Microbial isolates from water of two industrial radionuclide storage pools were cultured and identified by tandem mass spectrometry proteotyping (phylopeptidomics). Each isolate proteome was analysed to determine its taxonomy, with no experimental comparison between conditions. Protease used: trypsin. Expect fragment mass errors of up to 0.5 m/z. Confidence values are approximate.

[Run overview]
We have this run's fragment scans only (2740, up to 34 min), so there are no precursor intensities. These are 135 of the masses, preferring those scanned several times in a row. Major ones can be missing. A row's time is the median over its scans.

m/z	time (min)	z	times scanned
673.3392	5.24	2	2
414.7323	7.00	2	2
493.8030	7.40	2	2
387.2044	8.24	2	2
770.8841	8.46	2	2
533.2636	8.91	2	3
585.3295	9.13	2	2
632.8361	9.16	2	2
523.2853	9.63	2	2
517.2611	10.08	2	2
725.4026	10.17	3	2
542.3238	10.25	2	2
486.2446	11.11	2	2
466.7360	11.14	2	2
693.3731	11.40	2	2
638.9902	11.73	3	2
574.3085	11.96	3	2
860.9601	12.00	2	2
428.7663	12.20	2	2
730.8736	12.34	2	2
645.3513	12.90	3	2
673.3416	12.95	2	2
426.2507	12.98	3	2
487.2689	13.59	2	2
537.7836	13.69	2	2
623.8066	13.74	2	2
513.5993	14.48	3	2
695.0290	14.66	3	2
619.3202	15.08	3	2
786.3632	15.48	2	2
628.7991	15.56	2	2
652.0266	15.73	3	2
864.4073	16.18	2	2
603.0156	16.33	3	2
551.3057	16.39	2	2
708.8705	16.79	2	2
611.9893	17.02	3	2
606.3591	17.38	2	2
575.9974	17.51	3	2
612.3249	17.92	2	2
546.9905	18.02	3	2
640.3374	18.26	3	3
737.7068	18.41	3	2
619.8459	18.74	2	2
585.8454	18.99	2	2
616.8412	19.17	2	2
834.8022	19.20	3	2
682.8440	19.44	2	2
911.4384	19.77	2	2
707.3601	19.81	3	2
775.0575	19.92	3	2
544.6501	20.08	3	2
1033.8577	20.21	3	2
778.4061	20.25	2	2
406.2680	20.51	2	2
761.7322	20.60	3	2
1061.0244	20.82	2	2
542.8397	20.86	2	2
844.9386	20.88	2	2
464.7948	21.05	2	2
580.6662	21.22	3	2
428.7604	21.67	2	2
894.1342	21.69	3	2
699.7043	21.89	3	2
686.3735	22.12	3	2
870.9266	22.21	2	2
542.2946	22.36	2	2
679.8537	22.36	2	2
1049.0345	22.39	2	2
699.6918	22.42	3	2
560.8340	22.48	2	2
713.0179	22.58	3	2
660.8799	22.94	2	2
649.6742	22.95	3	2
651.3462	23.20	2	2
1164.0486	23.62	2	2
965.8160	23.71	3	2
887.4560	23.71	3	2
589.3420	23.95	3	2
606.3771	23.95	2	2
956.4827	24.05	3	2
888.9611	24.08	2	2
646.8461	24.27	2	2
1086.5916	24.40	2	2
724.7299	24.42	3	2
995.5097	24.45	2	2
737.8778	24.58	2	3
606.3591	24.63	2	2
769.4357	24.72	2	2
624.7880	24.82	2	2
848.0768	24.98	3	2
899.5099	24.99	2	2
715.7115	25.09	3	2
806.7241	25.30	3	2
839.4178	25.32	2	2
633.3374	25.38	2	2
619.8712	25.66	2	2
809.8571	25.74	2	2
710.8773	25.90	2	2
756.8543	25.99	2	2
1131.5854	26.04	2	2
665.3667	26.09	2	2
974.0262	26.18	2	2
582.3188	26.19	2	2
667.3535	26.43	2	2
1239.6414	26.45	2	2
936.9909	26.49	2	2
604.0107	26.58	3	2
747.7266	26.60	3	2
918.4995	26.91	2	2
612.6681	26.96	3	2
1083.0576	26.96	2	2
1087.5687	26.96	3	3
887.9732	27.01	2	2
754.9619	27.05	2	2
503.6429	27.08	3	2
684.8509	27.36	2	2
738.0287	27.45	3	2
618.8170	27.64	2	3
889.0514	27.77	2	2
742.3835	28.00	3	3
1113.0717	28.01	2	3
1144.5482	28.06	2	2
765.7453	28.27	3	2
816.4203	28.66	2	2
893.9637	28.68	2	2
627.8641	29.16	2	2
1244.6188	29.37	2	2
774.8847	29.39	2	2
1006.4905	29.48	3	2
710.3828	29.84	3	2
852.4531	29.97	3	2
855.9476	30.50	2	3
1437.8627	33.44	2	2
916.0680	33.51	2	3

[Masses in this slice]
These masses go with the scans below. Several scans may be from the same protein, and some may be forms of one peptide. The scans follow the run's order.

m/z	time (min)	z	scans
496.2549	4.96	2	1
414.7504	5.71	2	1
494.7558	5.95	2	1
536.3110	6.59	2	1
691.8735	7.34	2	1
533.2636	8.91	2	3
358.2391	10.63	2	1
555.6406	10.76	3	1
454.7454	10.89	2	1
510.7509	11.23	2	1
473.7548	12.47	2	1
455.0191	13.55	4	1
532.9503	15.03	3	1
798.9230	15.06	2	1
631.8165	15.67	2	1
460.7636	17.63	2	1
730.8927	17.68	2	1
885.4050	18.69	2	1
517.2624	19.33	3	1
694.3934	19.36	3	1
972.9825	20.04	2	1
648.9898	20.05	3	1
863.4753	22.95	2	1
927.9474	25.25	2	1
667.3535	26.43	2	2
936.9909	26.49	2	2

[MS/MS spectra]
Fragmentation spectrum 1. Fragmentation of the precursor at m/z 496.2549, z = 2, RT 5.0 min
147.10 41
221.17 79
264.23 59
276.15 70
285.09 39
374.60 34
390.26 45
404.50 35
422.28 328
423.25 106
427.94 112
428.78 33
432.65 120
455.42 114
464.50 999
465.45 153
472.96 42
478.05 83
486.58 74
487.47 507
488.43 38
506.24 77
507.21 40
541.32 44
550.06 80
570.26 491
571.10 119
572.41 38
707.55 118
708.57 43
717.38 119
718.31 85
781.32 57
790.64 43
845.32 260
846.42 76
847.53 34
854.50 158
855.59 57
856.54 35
Ions assigned:
m/z 147.10: y1 +K
m/z 422.28: y3 +FK
m/z 707.55: y6 +VAD
m/z 854.50: y7 +M(+15.99)
m/z 427.94: y7++
m/z 285.09: b2 +HM(+15.99)
m/z 455.42: b4 +VA
m/z 570.26: b5 +D
m/z 717.38: b6 +F
m/z 845.32: b7 +K
m/z 487.47: precursor-H2O++
m/z 423.25: y3 isotope
m/z 571.10: b5 isotope
m/z 708.57: y6 isotope
m/z 846.42: b7 isotope
m/z 855.59: y7 isotope
Best hit: HM(+15.99)VADFKK
Certainty: firm

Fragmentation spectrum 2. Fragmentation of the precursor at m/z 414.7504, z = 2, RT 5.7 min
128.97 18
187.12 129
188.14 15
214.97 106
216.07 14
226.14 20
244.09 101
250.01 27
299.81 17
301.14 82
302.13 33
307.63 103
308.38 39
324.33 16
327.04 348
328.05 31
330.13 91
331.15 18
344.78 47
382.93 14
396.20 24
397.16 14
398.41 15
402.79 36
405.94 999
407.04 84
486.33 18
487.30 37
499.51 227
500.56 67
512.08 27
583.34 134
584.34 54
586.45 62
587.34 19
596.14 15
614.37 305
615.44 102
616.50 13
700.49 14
Ions assigned: nothing assigned
Best hit: unknown

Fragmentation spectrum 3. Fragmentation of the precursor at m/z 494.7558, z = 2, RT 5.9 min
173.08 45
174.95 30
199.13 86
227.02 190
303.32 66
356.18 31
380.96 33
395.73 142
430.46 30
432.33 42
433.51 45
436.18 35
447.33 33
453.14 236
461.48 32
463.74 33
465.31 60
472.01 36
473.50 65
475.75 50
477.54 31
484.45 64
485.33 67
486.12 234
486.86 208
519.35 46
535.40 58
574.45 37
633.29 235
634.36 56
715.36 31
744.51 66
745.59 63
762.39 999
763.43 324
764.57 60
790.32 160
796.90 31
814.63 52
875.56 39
Ions assigned:
m/z 303.32: y3 +GAR
m/z 432.33: y4 +E
m/z 519.35: y5 +S
m/z 633.29: y6 +N
m/z 762.39: y7 +E
m/z 875.56: y8 +I
m/z 227.02: b2 +II
m/z 356.18: b3 +E
m/z 814.63: b8
m/z 744.51: y7-H2O
m/z 453.14: b4-NH3
m/z 199.13: a2
m/z 486.12: precursor-H2O++
m/z 634.36: y6 isotope
m/z 763.43: y7 isotope
Best hit: IIENSEGAR
Certainty: firm

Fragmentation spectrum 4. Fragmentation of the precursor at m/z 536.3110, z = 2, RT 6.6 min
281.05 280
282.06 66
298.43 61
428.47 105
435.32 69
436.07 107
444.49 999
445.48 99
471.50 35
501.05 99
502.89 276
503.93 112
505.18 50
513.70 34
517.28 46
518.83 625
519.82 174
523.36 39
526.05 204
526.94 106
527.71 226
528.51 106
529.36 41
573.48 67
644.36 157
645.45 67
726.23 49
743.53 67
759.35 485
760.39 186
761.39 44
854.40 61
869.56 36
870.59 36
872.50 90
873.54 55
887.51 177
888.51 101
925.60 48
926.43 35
Ions assigned:
m/z 573.48: y5
m/z 644.36: y6 +A
m/z 759.35: y7 +D
m/z 887.51: y8 +K
m/z 444.49: y8++
m/z 501.05: y9++ +L
m/z 428.47: b4
m/z 726.23: b7 +ANL
m/z 854.40: b8 +Q
m/z 925.60: b9 +A
m/z 869.56: y8-H2O
m/z 870.59: y8-NH3
m/z 645.45: y6 isotope
m/z 760.39: y7 isotope
m/z 888.51: y8 isotope
m/z 926.43: b9 isotope
Best hit: ALKDANLQAK
Certainty: firm

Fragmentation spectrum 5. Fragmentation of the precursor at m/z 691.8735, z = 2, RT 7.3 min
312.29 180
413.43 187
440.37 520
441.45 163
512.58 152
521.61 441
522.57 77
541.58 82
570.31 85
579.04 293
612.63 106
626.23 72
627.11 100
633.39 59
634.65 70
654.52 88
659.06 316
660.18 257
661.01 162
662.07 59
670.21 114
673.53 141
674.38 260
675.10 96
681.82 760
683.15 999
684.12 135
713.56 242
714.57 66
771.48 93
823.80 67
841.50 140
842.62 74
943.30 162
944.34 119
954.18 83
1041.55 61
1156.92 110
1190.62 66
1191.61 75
Ions assigned:
m/z 312.29: y2 +HR
m/z 440.37: y3 +K
m/z 612.63: y5 +GD
m/z 713.56: y6 +T
m/z 841.50: y7 +Q
m/z 1041.55: y9 +SL
m/z 521.61: y9++
m/z 579.04: y10++ +D
m/z 771.48: b7
m/z 512.58: y9-H2O++
m/z 1190.62: b11-H2O
m/z 1191.61: b11-NH3
m/z 683.15: precursor-H2O++
m/z 441.45: y3 isotope
m/z 714.57: y6 isotope
m/z 842.62: y7 isotope
Best hit: IIDSLQTGDKHR
Certainty: firm

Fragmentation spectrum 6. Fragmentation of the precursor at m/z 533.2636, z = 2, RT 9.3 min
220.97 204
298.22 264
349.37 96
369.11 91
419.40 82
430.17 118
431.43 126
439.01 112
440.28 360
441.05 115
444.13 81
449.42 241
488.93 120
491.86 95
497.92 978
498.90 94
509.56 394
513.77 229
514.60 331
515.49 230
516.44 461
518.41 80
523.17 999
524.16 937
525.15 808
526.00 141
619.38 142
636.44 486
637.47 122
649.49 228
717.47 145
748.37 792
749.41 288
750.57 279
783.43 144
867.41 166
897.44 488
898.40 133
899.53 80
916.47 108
Ions assigned:
m/z 349.37: y3 +TTK
m/z 636.44: y6 +TAD
m/z 783.43: y7 +F
m/z 897.44: y8 +N
m/z 449.42: y8++
m/z 497.92: y9++ +P
m/z 430.17: b4
m/z 717.47: b7 +TAD
m/z 518.41: y5-NH3
m/z 619.38: y6-NH3
m/z 637.47: y6 isotope
m/z 898.40: y8 isotope
Best hit: APNFTADTTK
Certainty: fair

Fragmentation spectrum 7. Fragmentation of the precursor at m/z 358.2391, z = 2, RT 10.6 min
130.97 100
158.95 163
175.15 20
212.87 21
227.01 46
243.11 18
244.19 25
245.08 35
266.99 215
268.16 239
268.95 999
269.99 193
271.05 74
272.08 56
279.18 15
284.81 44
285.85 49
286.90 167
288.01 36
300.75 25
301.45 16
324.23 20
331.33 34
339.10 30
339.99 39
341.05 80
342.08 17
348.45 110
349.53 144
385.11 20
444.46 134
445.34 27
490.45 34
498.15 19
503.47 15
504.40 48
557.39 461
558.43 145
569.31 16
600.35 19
Ions assigned:
m/z 331.33: y3 +IAK
m/z 444.46: y4 +I
m/z 557.39: y5 +I
m/z 158.95: b2 +SA
m/z 130.97: a2
m/z 244.19: a3
m/z 349.53: precursor-H2O++
m/z 445.34: y4 isotope
m/z 558.43: y5 isotope
Best hit: SAIIIAK
Certainty: good

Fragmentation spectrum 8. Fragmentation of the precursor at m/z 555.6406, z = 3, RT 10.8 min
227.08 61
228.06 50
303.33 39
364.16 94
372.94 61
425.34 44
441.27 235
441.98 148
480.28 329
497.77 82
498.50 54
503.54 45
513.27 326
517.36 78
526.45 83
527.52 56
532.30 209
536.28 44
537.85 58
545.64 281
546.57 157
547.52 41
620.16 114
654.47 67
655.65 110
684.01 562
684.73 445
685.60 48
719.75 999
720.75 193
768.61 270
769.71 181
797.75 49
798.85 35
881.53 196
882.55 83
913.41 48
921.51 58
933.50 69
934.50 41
Ions assigned:
m/z 303.33: y2 +KR
m/z 517.36: y4 +LT
m/z 372.94: y6++ +QV
m/z 620.16: y10++
m/z 655.65: y11++ +A
m/z 684.01: y12++ +G
m/z 719.75: y13++ +A
m/z 480.28: y13+++
m/z 513.27: y14+++ +V
m/z 797.75: y15++ +G
m/z 532.30: y15+++
m/z 921.51: b10
m/z 497.77: b15+++
m/z 536.28: a7
Best hit: AGVAGAHLEDQVLTKR
Certainty: firm

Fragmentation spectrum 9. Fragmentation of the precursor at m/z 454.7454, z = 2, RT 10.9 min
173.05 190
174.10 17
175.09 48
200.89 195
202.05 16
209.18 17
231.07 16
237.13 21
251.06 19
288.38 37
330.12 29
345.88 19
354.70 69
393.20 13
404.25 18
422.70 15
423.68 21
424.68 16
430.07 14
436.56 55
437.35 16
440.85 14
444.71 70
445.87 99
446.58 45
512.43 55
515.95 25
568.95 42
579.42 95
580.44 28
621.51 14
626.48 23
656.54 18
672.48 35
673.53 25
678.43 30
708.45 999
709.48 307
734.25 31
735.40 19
Ions assigned:
m/z 175.09: y1 +R
m/z 288.38: y2 +I
m/z 579.42: y4 +QY
m/z 708.45: y5 +E
m/z 354.70: y5++
m/z 200.89: b2 +TV
m/z 330.12: b3 +E
m/z 734.25: b6 +QYI
m/z 173.05: a2
m/z 445.87: precursor-H2O++
m/z 580.44: y4 isotope
m/z 709.48: y5 isotope
m/z 735.40: b6 isotope
Best hit: TVEQYIR
Certainty: good

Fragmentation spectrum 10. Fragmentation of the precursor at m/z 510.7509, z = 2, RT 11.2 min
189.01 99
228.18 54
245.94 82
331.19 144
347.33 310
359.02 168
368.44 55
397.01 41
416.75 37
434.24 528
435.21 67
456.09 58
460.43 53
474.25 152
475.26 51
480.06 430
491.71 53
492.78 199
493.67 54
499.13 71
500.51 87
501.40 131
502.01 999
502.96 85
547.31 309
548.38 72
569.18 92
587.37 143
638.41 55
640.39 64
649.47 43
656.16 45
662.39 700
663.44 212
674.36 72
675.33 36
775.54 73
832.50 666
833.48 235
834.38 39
Ions assigned:
m/z 347.33: y3 +GDR
m/z 434.24: y4 +S
m/z 547.31: y5 +L
m/z 662.39: y6 +D
m/z 775.54: y7 +L
m/z 832.50: y8 +G
m/z 416.75: y8++
m/z 460.43: y9++ +S
m/z 189.01: b2 +TS
m/z 474.25: b5 +GLD
m/z 587.37: b6 +L
m/z 674.36: b7 +S
m/z 228.18: b3-H2O
m/z 331.19: a4
m/z 502.01: precursor-H2O++
m/z 435.21: y4 isotope
m/z 475.26: b5 isotope
m/z 548.38: y5 isotope
m/z 663.44: y6 isotope
m/z 675.33: b7 isotope
m/z 833.48: y8 isotope
Best hit: TSGLDLSGDR
Certainty: firm

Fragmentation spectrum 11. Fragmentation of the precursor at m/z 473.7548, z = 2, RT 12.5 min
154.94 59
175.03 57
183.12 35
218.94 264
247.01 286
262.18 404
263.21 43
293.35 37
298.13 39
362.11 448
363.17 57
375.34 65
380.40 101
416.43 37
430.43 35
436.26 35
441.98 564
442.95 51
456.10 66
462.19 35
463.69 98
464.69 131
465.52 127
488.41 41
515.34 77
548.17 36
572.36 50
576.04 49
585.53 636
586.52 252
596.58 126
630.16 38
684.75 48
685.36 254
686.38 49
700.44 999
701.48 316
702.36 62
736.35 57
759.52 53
Ions assigned:
m/z 175.03: y1 +R
m/z 262.18: y2 +S
m/z 375.34: y3 +I
m/z 488.41: y4 +L
m/z 585.53: y5 +P
m/z 293.35: y5++
m/z 700.44: y6 +D
m/z 247.01: b2 +M(+15.99)V
m/z 362.11: b3 +D
m/z 572.36: b5 +PL
m/z 685.36: b6 +I
m/z 218.94: a2
m/z 464.69: precursor-H2O++
m/z 363.17: b3 isotope
m/z 586.52: y5 isotope
m/z 686.38: b6 isotope
m/z 701.48: y6 isotope
Best hit: M(+15.99)VDPLISR
Certainty: firm

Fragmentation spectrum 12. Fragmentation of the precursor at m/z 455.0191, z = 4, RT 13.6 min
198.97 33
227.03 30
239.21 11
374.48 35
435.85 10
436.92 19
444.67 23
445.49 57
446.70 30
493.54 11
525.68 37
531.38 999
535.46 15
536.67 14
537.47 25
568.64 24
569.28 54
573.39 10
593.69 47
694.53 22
Ions assigned:
m/z 374.48: y7++
m/z 531.38: y14+++
m/z 227.03: b2 +II
Best hit: IIIRPIYSNPPIHGAR
Certainty: good

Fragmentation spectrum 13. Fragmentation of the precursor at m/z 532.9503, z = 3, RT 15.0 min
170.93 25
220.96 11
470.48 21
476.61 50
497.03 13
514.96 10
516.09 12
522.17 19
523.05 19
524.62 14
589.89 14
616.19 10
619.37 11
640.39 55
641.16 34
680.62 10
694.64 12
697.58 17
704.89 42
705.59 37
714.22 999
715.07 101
Ions assigned:
m/z 640.39: y11++
m/z 714.22: y12++ +F
m/z 476.61: y12+++
m/z 170.93: b2 +AV
m/z 704.89: y12-H2O++
Best hit: AVFTDAGLKVEQYR
Certainty: good

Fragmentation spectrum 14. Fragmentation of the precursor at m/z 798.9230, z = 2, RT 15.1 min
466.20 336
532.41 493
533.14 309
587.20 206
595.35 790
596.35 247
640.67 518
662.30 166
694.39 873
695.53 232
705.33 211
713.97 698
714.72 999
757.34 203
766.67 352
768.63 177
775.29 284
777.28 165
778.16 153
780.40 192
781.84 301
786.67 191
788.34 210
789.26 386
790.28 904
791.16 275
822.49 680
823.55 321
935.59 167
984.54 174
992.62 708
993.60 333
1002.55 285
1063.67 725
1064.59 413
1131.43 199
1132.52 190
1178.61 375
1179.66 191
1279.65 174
Ions assigned:
m/z 466.20: y3 +QYR
m/z 595.35: y4 +E
m/z 694.39: y5 +V
m/z 822.49: y6 +K
m/z 935.59: y7 +L
m/z 992.62: y8 +G
m/z 1063.67: y9 +A
m/z 532.41: y9++
m/z 1178.61: y10 +D
m/z 1279.65: y11 +T
m/z 640.67: y11++
m/z 713.97: y12++ +F
m/z 662.30: b7
m/z 775.29: b8 +L
m/z 1002.55: b10 +KV
m/z 587.20: b6-H2O
m/z 757.34: b8-H2O
m/z 984.54: b10-H2O
m/z 790.28: precursor-H2O++
m/z 596.35: y4 isotope
m/z 695.53: y5 isotope
m/z 823.55: y6 isotope
m/z 993.60: y8 isotope
m/z 1064.59: y9 isotope
m/z 1179.66: y10 isotope
Best hit: AVFTDAGLKVEQYR
Certainty: firm

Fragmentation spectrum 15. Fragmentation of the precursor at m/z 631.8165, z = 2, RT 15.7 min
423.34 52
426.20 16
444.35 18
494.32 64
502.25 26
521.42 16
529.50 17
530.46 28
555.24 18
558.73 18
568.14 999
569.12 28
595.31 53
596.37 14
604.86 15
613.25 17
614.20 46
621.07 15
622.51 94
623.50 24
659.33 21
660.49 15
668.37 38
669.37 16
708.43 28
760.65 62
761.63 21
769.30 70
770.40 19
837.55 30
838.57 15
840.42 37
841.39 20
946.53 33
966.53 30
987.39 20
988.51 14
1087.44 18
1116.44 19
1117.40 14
Ions assigned:
m/z 423.34: y3 +FEK
m/z 494.32: y4 +A
m/z 595.31: y5 +T
m/z 708.43: y6 +I
m/z 837.55: y7 +E
m/z 966.53: y8 +E
m/z 568.14: y10++ +PA
m/z 555.24: b6
m/z 668.37: b7 +I
m/z 769.30: b8 +T
m/z 840.42: b9 +A
m/z 987.39: b10 +F
m/z 622.51: precursor-H2O++
m/z 596.37: y5 isotope
m/z 669.37: b7 isotope
m/z 770.40: b8 isotope
m/z 838.57: y7 isotope
m/z 841.39: b9 isotope
m/z 988.51: b10 isotope
Best hit: GAPAEEITAFEK
Certainty: firm

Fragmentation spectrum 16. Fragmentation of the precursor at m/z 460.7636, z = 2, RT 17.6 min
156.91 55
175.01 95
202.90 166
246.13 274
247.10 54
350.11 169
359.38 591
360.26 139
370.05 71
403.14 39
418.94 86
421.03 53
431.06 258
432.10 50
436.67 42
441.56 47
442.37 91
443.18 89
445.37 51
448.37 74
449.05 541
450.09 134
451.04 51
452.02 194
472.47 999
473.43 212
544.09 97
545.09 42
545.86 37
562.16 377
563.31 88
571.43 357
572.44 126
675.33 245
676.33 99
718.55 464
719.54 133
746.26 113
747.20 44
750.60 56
Ions assigned:
m/z 246.13: y2 +AR
m/z 359.38: y3 +I
m/z 472.47: y4 +L
m/z 571.43: y5 +V
m/z 718.55: y6 +F
m/z 202.90: b2 +SD
m/z 350.11: b3 +F
m/z 449.05: b4 +V
m/z 562.16: b5 +L
m/z 675.33: b6 +I
m/z 746.26: b7 +A
m/z 431.06: b4-H2O
m/z 175.01: y1 or a2
m/z 452.02: precursor-H2O++
m/z 360.26: y3 isotope
m/z 432.10: b4-H2O isotope
m/z 450.09: b4 isotope
m/z 473.43: y4 isotope
m/z 563.31: b5 isotope
m/z 572.44: y5 isotope
m/z 676.33: b6 isotope
m/z 719.54: y6 isotope
m/z 747.20: b7 isotope
Best hit: SDFVLIAR
Certainty: firm

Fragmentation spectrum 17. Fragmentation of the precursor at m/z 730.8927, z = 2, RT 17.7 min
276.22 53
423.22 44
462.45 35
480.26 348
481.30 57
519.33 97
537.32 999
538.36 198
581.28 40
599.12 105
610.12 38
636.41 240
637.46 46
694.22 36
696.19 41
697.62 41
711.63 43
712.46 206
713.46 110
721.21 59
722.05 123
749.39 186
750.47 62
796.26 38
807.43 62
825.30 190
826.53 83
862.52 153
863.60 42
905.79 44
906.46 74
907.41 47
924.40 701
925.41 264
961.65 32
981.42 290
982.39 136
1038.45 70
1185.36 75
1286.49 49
Ions assigned:
m/z 276.22: y2 +TR
m/z 423.22: y3 +M(+15.99)
m/z 480.26: y4 +G
m/z 537.32: y5 +G
m/z 636.41: y6 +V
m/z 749.39: y7 +L
m/z 862.52: y8 +I
m/z 961.65: y9 +V
m/z 610.12: y11++ +QE
m/z 599.12: b5
m/z 712.46: b6 +I
m/z 825.30: b7 +L
m/z 924.40: b8 +V
m/z 981.42: b9 +G
m/z 1038.45: b10 +G
m/z 1286.49: b12 +M(+15.99)T
m/z 519.33: y5-H2O
m/z 581.28: b5-H2O
m/z 694.22: b6-H2O
m/z 807.43: b7-H2O
m/z 906.46: b8-H2O
m/z 722.05: precursor-H2O++
m/z 538.36: y5 isotope
m/z 637.46: y6 isotope
m/z 713.46: b6 isotope
m/z 750.47: y7 isotope
m/z 863.60: y8 isotope
m/z 925.41: b8 isotope
m/z 982.39: b9 isotope
Best hit: EIQEVILVGGM(+15.99)TR
Certainty: firm

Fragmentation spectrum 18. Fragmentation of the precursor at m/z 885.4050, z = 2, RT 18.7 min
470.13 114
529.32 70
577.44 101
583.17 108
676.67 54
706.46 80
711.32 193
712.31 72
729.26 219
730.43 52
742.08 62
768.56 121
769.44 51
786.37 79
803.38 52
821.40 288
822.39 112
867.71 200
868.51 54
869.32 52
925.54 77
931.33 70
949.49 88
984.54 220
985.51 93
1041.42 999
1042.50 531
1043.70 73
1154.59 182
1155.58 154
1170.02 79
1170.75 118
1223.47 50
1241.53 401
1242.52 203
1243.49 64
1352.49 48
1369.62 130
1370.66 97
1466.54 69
Ions assigned:
m/z 577.44: y4
m/z 706.46: y5 +E
m/z 821.40: y6 +D
m/z 984.54: y7 +Y
m/z 1041.42: y8 +G
m/z 1154.59: y9 +L
m/z 1241.53: y10 +S
m/z 1369.62: y11 +Q
m/z 742.08: y12++ +L
m/z 529.32: b5
m/z 729.26: b7 +SL
m/z 786.37: b8 +G
m/z 949.49: b9 +Y
m/z 1466.54: b13
m/z 803.38: y6-H2O
m/z 1223.47: y10-H2O
m/z 1352.49: y11-NH3
m/z 711.32: b7-H2O
m/z 931.33: b9-H2O
m/z 768.56: b8-H2O or y13-H2O++
m/z 730.43: b7 isotope
m/z 822.39: y6 isotope
m/z 985.51: y7 isotope
m/z 1042.50: y8 isotope
m/z 1155.58: y9 isotope
m/z 1242.52: y10 isotope
m/z 1370.66: y11 isotope
Best hit: TDALQSLGYDEC(+57.02)IER
Certainty: firm

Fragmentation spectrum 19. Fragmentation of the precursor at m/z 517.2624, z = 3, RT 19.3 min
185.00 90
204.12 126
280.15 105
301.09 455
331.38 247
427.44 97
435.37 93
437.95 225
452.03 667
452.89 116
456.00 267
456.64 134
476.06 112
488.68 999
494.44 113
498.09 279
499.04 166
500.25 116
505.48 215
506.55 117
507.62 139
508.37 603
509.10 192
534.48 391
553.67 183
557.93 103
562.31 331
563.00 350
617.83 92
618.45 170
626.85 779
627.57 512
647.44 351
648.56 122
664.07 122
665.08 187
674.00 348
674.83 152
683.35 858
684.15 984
Ions assigned:
m/z 204.12: y2 +GK
m/z 331.38: y6++
m/z 498.09: y9++ +FAD
m/z 562.31: y10++ +E
m/z 626.85: y11++ +E
m/z 683.35: y12++ +L
m/z 185.00: b2 +SP
m/z 674.00: b12++
m/z 280.15: b3-H2O
Best hit: SPLEEFADSLKEGK
Certainty: good

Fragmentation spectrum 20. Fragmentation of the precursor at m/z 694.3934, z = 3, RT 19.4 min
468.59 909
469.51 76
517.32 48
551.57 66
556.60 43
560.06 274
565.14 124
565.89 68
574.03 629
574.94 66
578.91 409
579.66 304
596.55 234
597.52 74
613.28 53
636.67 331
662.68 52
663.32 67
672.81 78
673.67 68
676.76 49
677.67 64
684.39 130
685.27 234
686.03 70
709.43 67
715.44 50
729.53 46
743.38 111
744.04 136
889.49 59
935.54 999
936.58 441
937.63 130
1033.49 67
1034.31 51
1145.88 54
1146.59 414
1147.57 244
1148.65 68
Ions assigned:
m/z 596.55: y6
m/z 709.43: y7 +L
m/z 935.54: y9 +PE
m/z 468.59: y9++
m/z 889.49: b8
m/z 1146.59: b11 +TGV
m/z 574.03: b11++
m/z 743.38: b14++ +PEL
m/z 565.14: b11-H2O++ or b11-NH3++
m/z 597.52: y6 isotope
m/z 936.58: y9 isotope
m/z 1147.57: b11 isotope
Best hit: LNKEYAGITGVPELPPLAAK
Certainty: good

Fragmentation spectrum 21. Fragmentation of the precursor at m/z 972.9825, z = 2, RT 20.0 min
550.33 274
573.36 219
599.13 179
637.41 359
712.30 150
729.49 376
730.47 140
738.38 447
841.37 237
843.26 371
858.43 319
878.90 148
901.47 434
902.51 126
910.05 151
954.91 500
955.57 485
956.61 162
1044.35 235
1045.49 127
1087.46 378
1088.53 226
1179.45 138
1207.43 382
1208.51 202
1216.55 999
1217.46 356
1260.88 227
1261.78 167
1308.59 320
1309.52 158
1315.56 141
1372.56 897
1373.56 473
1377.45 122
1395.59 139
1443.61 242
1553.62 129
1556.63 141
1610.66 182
Ions assigned:
m/z 550.33: y6
m/z 637.41: y7 +S
m/z 738.38: y8 +T
m/z 901.47: y9 +Y
m/z 1087.46: y11 +DA
m/z 1216.55: y12 +E
m/z 1315.56: y13 +V
m/z 1372.56: y14 +G
m/z 1443.61: y15 +A
m/z 1556.63: y16 +L
m/z 843.26: y17++ +Q
m/z 573.36: b5
m/z 729.49: b7 +GV
m/z 858.43: b8 +E
m/z 1207.43: b11 +DAY
m/z 1308.59: b12 +T
m/z 1395.59: b13 +S
m/z 1553.62: b15 +SA
m/z 1610.66: b16 +G
m/z 712.30: b7-NH3
m/z 841.37: b8-NH3
m/z 730.47: b7 isotope
m/z 902.51: y9 isotope
m/z 1088.53: y11 isotope
m/z 1208.51: b11 isotope
m/z 1217.46: y12 isotope
m/z 1309.52: b12 isotope
m/z 1373.56: y14 isotope
Best hit: FLQLAGVEDAYTSSAGSTK
Certainty: firm

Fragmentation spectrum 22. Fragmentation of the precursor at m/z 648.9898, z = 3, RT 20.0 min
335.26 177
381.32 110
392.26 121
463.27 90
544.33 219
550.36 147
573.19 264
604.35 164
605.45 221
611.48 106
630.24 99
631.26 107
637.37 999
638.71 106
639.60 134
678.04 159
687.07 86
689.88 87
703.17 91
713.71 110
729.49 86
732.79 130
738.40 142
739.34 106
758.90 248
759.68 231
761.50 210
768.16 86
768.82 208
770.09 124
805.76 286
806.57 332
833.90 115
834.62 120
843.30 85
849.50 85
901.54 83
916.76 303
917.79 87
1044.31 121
Same neutral mass as scan 21, at another charge and at about the same time. Recurring here: scan 21's b7, y6, y7, y8 and y9.
Ions assigned:
m/z 335.26: y3 +STK
m/z 392.26: y4 +G
m/z 463.27: y5 +A
m/z 550.36: y6 +S
m/z 637.37: y7 +S
m/z 738.40: y8 +T
m/z 901.54: y9 +Y
m/z 544.33: y11++ +DA
m/z 687.07: y14++ +GVE
m/z 729.49: b7
m/z 604.35: b11++
m/z 849.50: b17++
m/z 678.04: y14-H2O++
m/z 770.09: y16-H2O++
Best hit: FLQLAGVEDAYTSSAGSTK
Certainty: firm

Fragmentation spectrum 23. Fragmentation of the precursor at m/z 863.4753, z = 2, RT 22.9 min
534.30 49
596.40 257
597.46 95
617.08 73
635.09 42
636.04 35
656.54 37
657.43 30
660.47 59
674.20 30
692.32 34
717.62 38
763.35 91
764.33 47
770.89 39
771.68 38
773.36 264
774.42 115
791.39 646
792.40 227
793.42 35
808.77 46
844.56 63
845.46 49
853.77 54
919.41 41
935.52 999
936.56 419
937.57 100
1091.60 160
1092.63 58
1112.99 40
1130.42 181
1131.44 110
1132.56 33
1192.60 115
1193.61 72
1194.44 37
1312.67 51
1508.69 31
Compared with scan 20, the neutral mass is about 355.22 Da lighter. Shared peaks include scan 20's y6 and y9. Shifted by that mass: scan 20's b8 to 534.30 (b5 here), b11 to 791.39 (b8 here).
Ions assigned:
m/z 596.40: y6
m/z 935.52: y9 +PEL
m/z 1091.60: y11 +GV
m/z 1192.60: y12 +T
m/z 717.62: y15++ +AGI
m/z 534.30: b5
m/z 635.09: b6 +T
m/z 692.32: b7 +G
m/z 791.39: b8 +V
m/z 1130.42: b11 +PEL
m/z 1508.69: b15
m/z 617.08: b6-H2O
m/z 674.20: b7-H2O
m/z 773.36: b8-H2O
m/z 763.35: a8
m/z 597.46: y6 isotope
m/z 774.42: b8-H2O isotope
m/z 792.40: b8 isotope
m/z 936.56: y9 isotope
m/z 1092.63: y11 isotope
m/z 1131.44: b11 isotope
m/z 1193.61: y12 isotope
Best hit: EYAGITGVPELPPLAAK
Certainty: good

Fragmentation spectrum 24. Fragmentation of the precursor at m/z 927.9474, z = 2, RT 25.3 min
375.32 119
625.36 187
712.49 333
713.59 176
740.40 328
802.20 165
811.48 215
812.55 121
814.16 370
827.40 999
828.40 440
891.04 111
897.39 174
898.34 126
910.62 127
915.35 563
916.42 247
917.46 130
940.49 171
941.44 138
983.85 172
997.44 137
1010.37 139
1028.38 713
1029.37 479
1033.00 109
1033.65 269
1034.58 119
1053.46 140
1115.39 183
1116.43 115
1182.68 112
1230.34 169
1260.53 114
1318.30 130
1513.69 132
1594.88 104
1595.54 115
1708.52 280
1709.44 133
Ions assigned:
m/z 375.32: y3 +DLK
m/z 625.36: y5 +SY
m/z 740.40: y6 +D
m/z 827.40: y7 +S
m/z 940.49: y8 +I
m/z 1053.46: y9 +I
m/z 1182.68: y10 +E
m/z 1513.69: y13 +TDD
m/z 814.16: y14++ +L
m/z 802.20: b7
m/z 915.35: b8 +I
m/z 1028.38: b9 +I
m/z 1115.39: b10 +S
m/z 1230.34: b11 +D
m/z 1595.54: b14 +SYD
m/z 1708.52: b15 +L
m/z 897.39: b8-H2O
m/z 1010.37: b9-H2O
m/z 828.40: y7 isotope
m/z 898.34: b8-H2O isotope
m/z 916.42: b8 isotope
m/z 1029.37: b9 isotope
m/z 1116.43: b10 isotope
m/z 1709.44: b15 isotope
Best hit: DILTDDEIISDSYDLK
Certainty: firm

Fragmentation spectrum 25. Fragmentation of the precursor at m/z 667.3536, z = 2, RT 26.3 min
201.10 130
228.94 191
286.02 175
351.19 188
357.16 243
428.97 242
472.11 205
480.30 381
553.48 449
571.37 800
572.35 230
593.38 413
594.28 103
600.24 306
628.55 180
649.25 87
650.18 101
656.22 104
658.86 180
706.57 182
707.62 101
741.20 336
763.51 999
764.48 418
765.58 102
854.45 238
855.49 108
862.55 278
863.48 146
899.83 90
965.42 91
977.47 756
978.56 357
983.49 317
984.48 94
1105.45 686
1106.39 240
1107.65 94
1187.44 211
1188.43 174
Ions assigned:
m/z 351.19: y3 +GFK
m/z 480.30: y4 +E
m/z 593.38: y5 +L
m/z 706.57: y6 +L
m/z 763.51: y7 +G
m/z 862.55: y8 +V
m/z 977.47: y9 +D
m/z 1105.45: y11 +GA
m/z 553.48: y11++
m/z 228.94: b2 +DL
m/z 286.02: b3 +G
m/z 357.16: b4 +A
m/z 472.11: b5 +D
m/z 571.37: b6 +V
m/z 741.20: b8 +GL
m/z 854.45: b9 +L
m/z 983.49: b10 +E
m/z 1187.44: b12 +GF
m/z 965.42: b10-H2O
m/z 201.10: a2
m/z 572.35: b6 isotope
m/z 594.28: y5 isotope
m/z 707.62: y6 isotope
m/z 764.48: y7 isotope
m/z 855.49: b9 isotope
m/z 863.48: y8 isotope
m/z 978.56: y9 isotope
m/z 984.48: b10 isotope
m/z 1106.39: y11 isotope
m/z 1188.43: b12 isotope
Best hit: DLGADVGLLEGFK
Certainty: firm

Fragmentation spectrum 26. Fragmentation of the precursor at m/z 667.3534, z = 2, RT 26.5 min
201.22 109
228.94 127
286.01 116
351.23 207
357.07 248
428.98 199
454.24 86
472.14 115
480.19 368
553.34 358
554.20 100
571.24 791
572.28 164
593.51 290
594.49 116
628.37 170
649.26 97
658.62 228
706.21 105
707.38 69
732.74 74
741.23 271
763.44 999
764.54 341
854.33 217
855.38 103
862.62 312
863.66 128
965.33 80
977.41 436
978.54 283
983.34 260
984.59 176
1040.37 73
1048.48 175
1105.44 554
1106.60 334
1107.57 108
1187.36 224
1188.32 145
The same precursor as scan 25 and at about the same time. The peaks in common include that scan's y3, y4, y6, y7, y8, y9, y11 and y11++.
Ions assigned:
m/z 351.23: y3 +GFK
m/z 480.19: y4 +E
m/z 706.21: y6 +LL
m/z 763.44: y7 +G
m/z 862.62: y8 +V
m/z 977.41: y9 +D
m/z 1048.48: y10 +A
m/z 1105.44: y11 +G
m/z 553.34: y11++
m/z 228.94: b2 +DL
m/z 286.01: b3 +G
m/z 357.07: b4 +A
m/z 472.14: b5 +D
m/z 571.24: b6 +V
m/z 628.37: b7 +G
m/z 741.23: b8 +L
m/z 854.33: b9 +L
m/z 983.34: b10 +E
m/z 1040.37: b11 +G
m/z 1187.36: b12 +F
m/z 454.24: b5-H2O
m/z 965.33: b10-H2O
m/z 201.22: a2
m/z 572.28: b6 isotope
m/z 764.54: y7 isotope
m/z 855.38: b9 isotope
m/z 863.66: y8 isotope
m/z 978.54: y9 isotope
m/z 1106.60: y11 isotope
m/z 1188.32: b12 isotope
Best hit: DLGADVGLLEGFK
Certainty: firm

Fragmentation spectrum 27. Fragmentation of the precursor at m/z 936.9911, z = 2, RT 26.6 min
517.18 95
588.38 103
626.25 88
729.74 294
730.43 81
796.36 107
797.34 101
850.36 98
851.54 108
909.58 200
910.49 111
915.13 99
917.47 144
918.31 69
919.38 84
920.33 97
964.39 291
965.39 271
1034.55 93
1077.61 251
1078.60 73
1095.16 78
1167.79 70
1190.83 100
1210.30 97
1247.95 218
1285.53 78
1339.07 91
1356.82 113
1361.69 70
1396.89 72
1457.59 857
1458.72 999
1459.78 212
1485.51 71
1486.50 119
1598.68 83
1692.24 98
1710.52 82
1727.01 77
Ions assigned: nothing assigned
Best hit: no peptide assigned

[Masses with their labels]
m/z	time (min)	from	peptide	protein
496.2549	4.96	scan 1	HM(+15.99)VADFKK	Iron-sulfur cluster biogenesis chaperone, mitochondrial (A0A168KC58)
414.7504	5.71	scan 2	not assigned	-
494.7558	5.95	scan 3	IIENSEGAR	Iron-sulfur cluster biogenesis chaperone, mitochondrial (A0A168KC58)
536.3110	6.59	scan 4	ALKDANLQAK	Iron-sulfur cluster biogenesis chaperone, mitochondrial (A0A168KC58)
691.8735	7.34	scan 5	IIDSLQTGDKHR	Thioredoxin-like fold protein (A0A162KYQ2)
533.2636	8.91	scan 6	APNFTADTTK (uncertain)	Thioredoxin-like fold protein (A0A162KYQ2), if the peptide is right
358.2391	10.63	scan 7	SAIIIAK	Small ribosomal subunit protein uS5 (A0A168KIA3)
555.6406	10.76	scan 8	AGVAGAHLEDQVLTKR	Pyruvate/Phosphoenolpyruvate kinase (A0A168D079)
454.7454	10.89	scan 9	TVEQYIR	Pyruvate/Phosphoenolpyruvate kinase (A0A168D079)
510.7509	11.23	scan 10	TSGLDLSGDR	Iron-sulfur cluster biogenesis chaperone, mitochondrial (A0A168KC58)
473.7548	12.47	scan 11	M(+15.99)VDPLISR	Iron-sulfur cluster biogenesis chaperone, mitochondrial (A0A168KC58)
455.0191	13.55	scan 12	IIIRPIYSNPPIHGAR	Aspartate aminotransferase (A0A168GDU7)
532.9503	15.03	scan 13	AVFTDAGLKVEQYR	Aspartate aminotransferase (A0A168GDU7)
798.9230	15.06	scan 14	AVFTDAGLKVEQYR	Aspartate aminotransferase (A0A168GDU7)
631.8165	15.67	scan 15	GAPAEEITAFEK	Translationally-controlled tumor protein homolog (A0A162IUP0)
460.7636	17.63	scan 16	SDFVLIAR	Pyruvate/Phosphoenolpyruvate kinase (A0A168D079)
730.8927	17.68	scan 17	EIQEVILVGGM(+15.99)TR	Iron-sulfur cluster biogenesis chaperone, mitochondrial (A0A168KC58)
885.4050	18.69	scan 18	TDALQSLGYDEC(+57.02)IER	Pyruvate/Phosphoenolpyruvate kinase (A0A168D079)
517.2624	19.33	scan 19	SPLEEFADSLKEGK	Small ribosomal subunit protein uS5 (A0A168KIA3)
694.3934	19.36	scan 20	LNKEYAGITGVPELPPLAAK	Aspartate aminotransferase (A0A168GDU7)
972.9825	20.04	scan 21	FLQLAGVEDAYTSSAGSTK	Small ribosomal subunit protein uS5 (A0A168KIA3)
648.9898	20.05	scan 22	FLQLAGVEDAYTSSAGSTK	Small ribosomal subunit protein uS5 (A0A168KIA3)
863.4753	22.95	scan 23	EYAGITGVPELPPLAAK	Aspartate aminotransferase (A0A168GDU7)
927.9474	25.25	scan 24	DILTDDEIISDSYDLK	Translationally-controlled tumor protein homolog (A0A162IUP0)
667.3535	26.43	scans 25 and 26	DLGADVGLLEGFK	Pyruvate/Phosphoenolpyruvate kinase (A0A168D079)
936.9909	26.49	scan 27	not assigned	-

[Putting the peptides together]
- Scans 1, 3, 4, 10, 11 and 17: 6 peptides of Iron-sulfur cluster biogenesis chaperone, mitochondrial (LEL_01046, A0A168KC58, Akanthomyces lecanii). These scans cover residues 71-79, 279-296, 348-355 and 363-385 of its 681 residues.
- Scans 7, 19, 21 and 22: 3 peptides of Small ribosomal subunit protein uS5 (LEL_01279, A0A168KIA3, Akanthomyces lecanii). These scans cover residues 143-149, 203-221 and 254-267 of its 269 residues.
- Scans 8, 9, 16, 18, 25 and 26: 5 peptides of Pyruvate/Phosphoenolpyruvate kinase (LEL_09246, A0A168D079, Akanthomyces lecanii). These scans cover residues 153-175, 206-228 and 234-246 of its 355 residues.
- Scans 12, 13, 14, 20 and 23: 4 peptides of Aspartate aminotransferase (LEL_06047, A0A168GDU7, Akanthomyces lecanii). These scans cover residues 88-107, 161-174 and 304-319 of its 424 residues.
- Scans 15 and 24: 2 peptides of Translationally-controlled tumor protein homolog (LEL_05208, A0A162IUP0, Akanthomyces lecanii). These scans cover residues 6-21 and 102-113 of its 170 residues.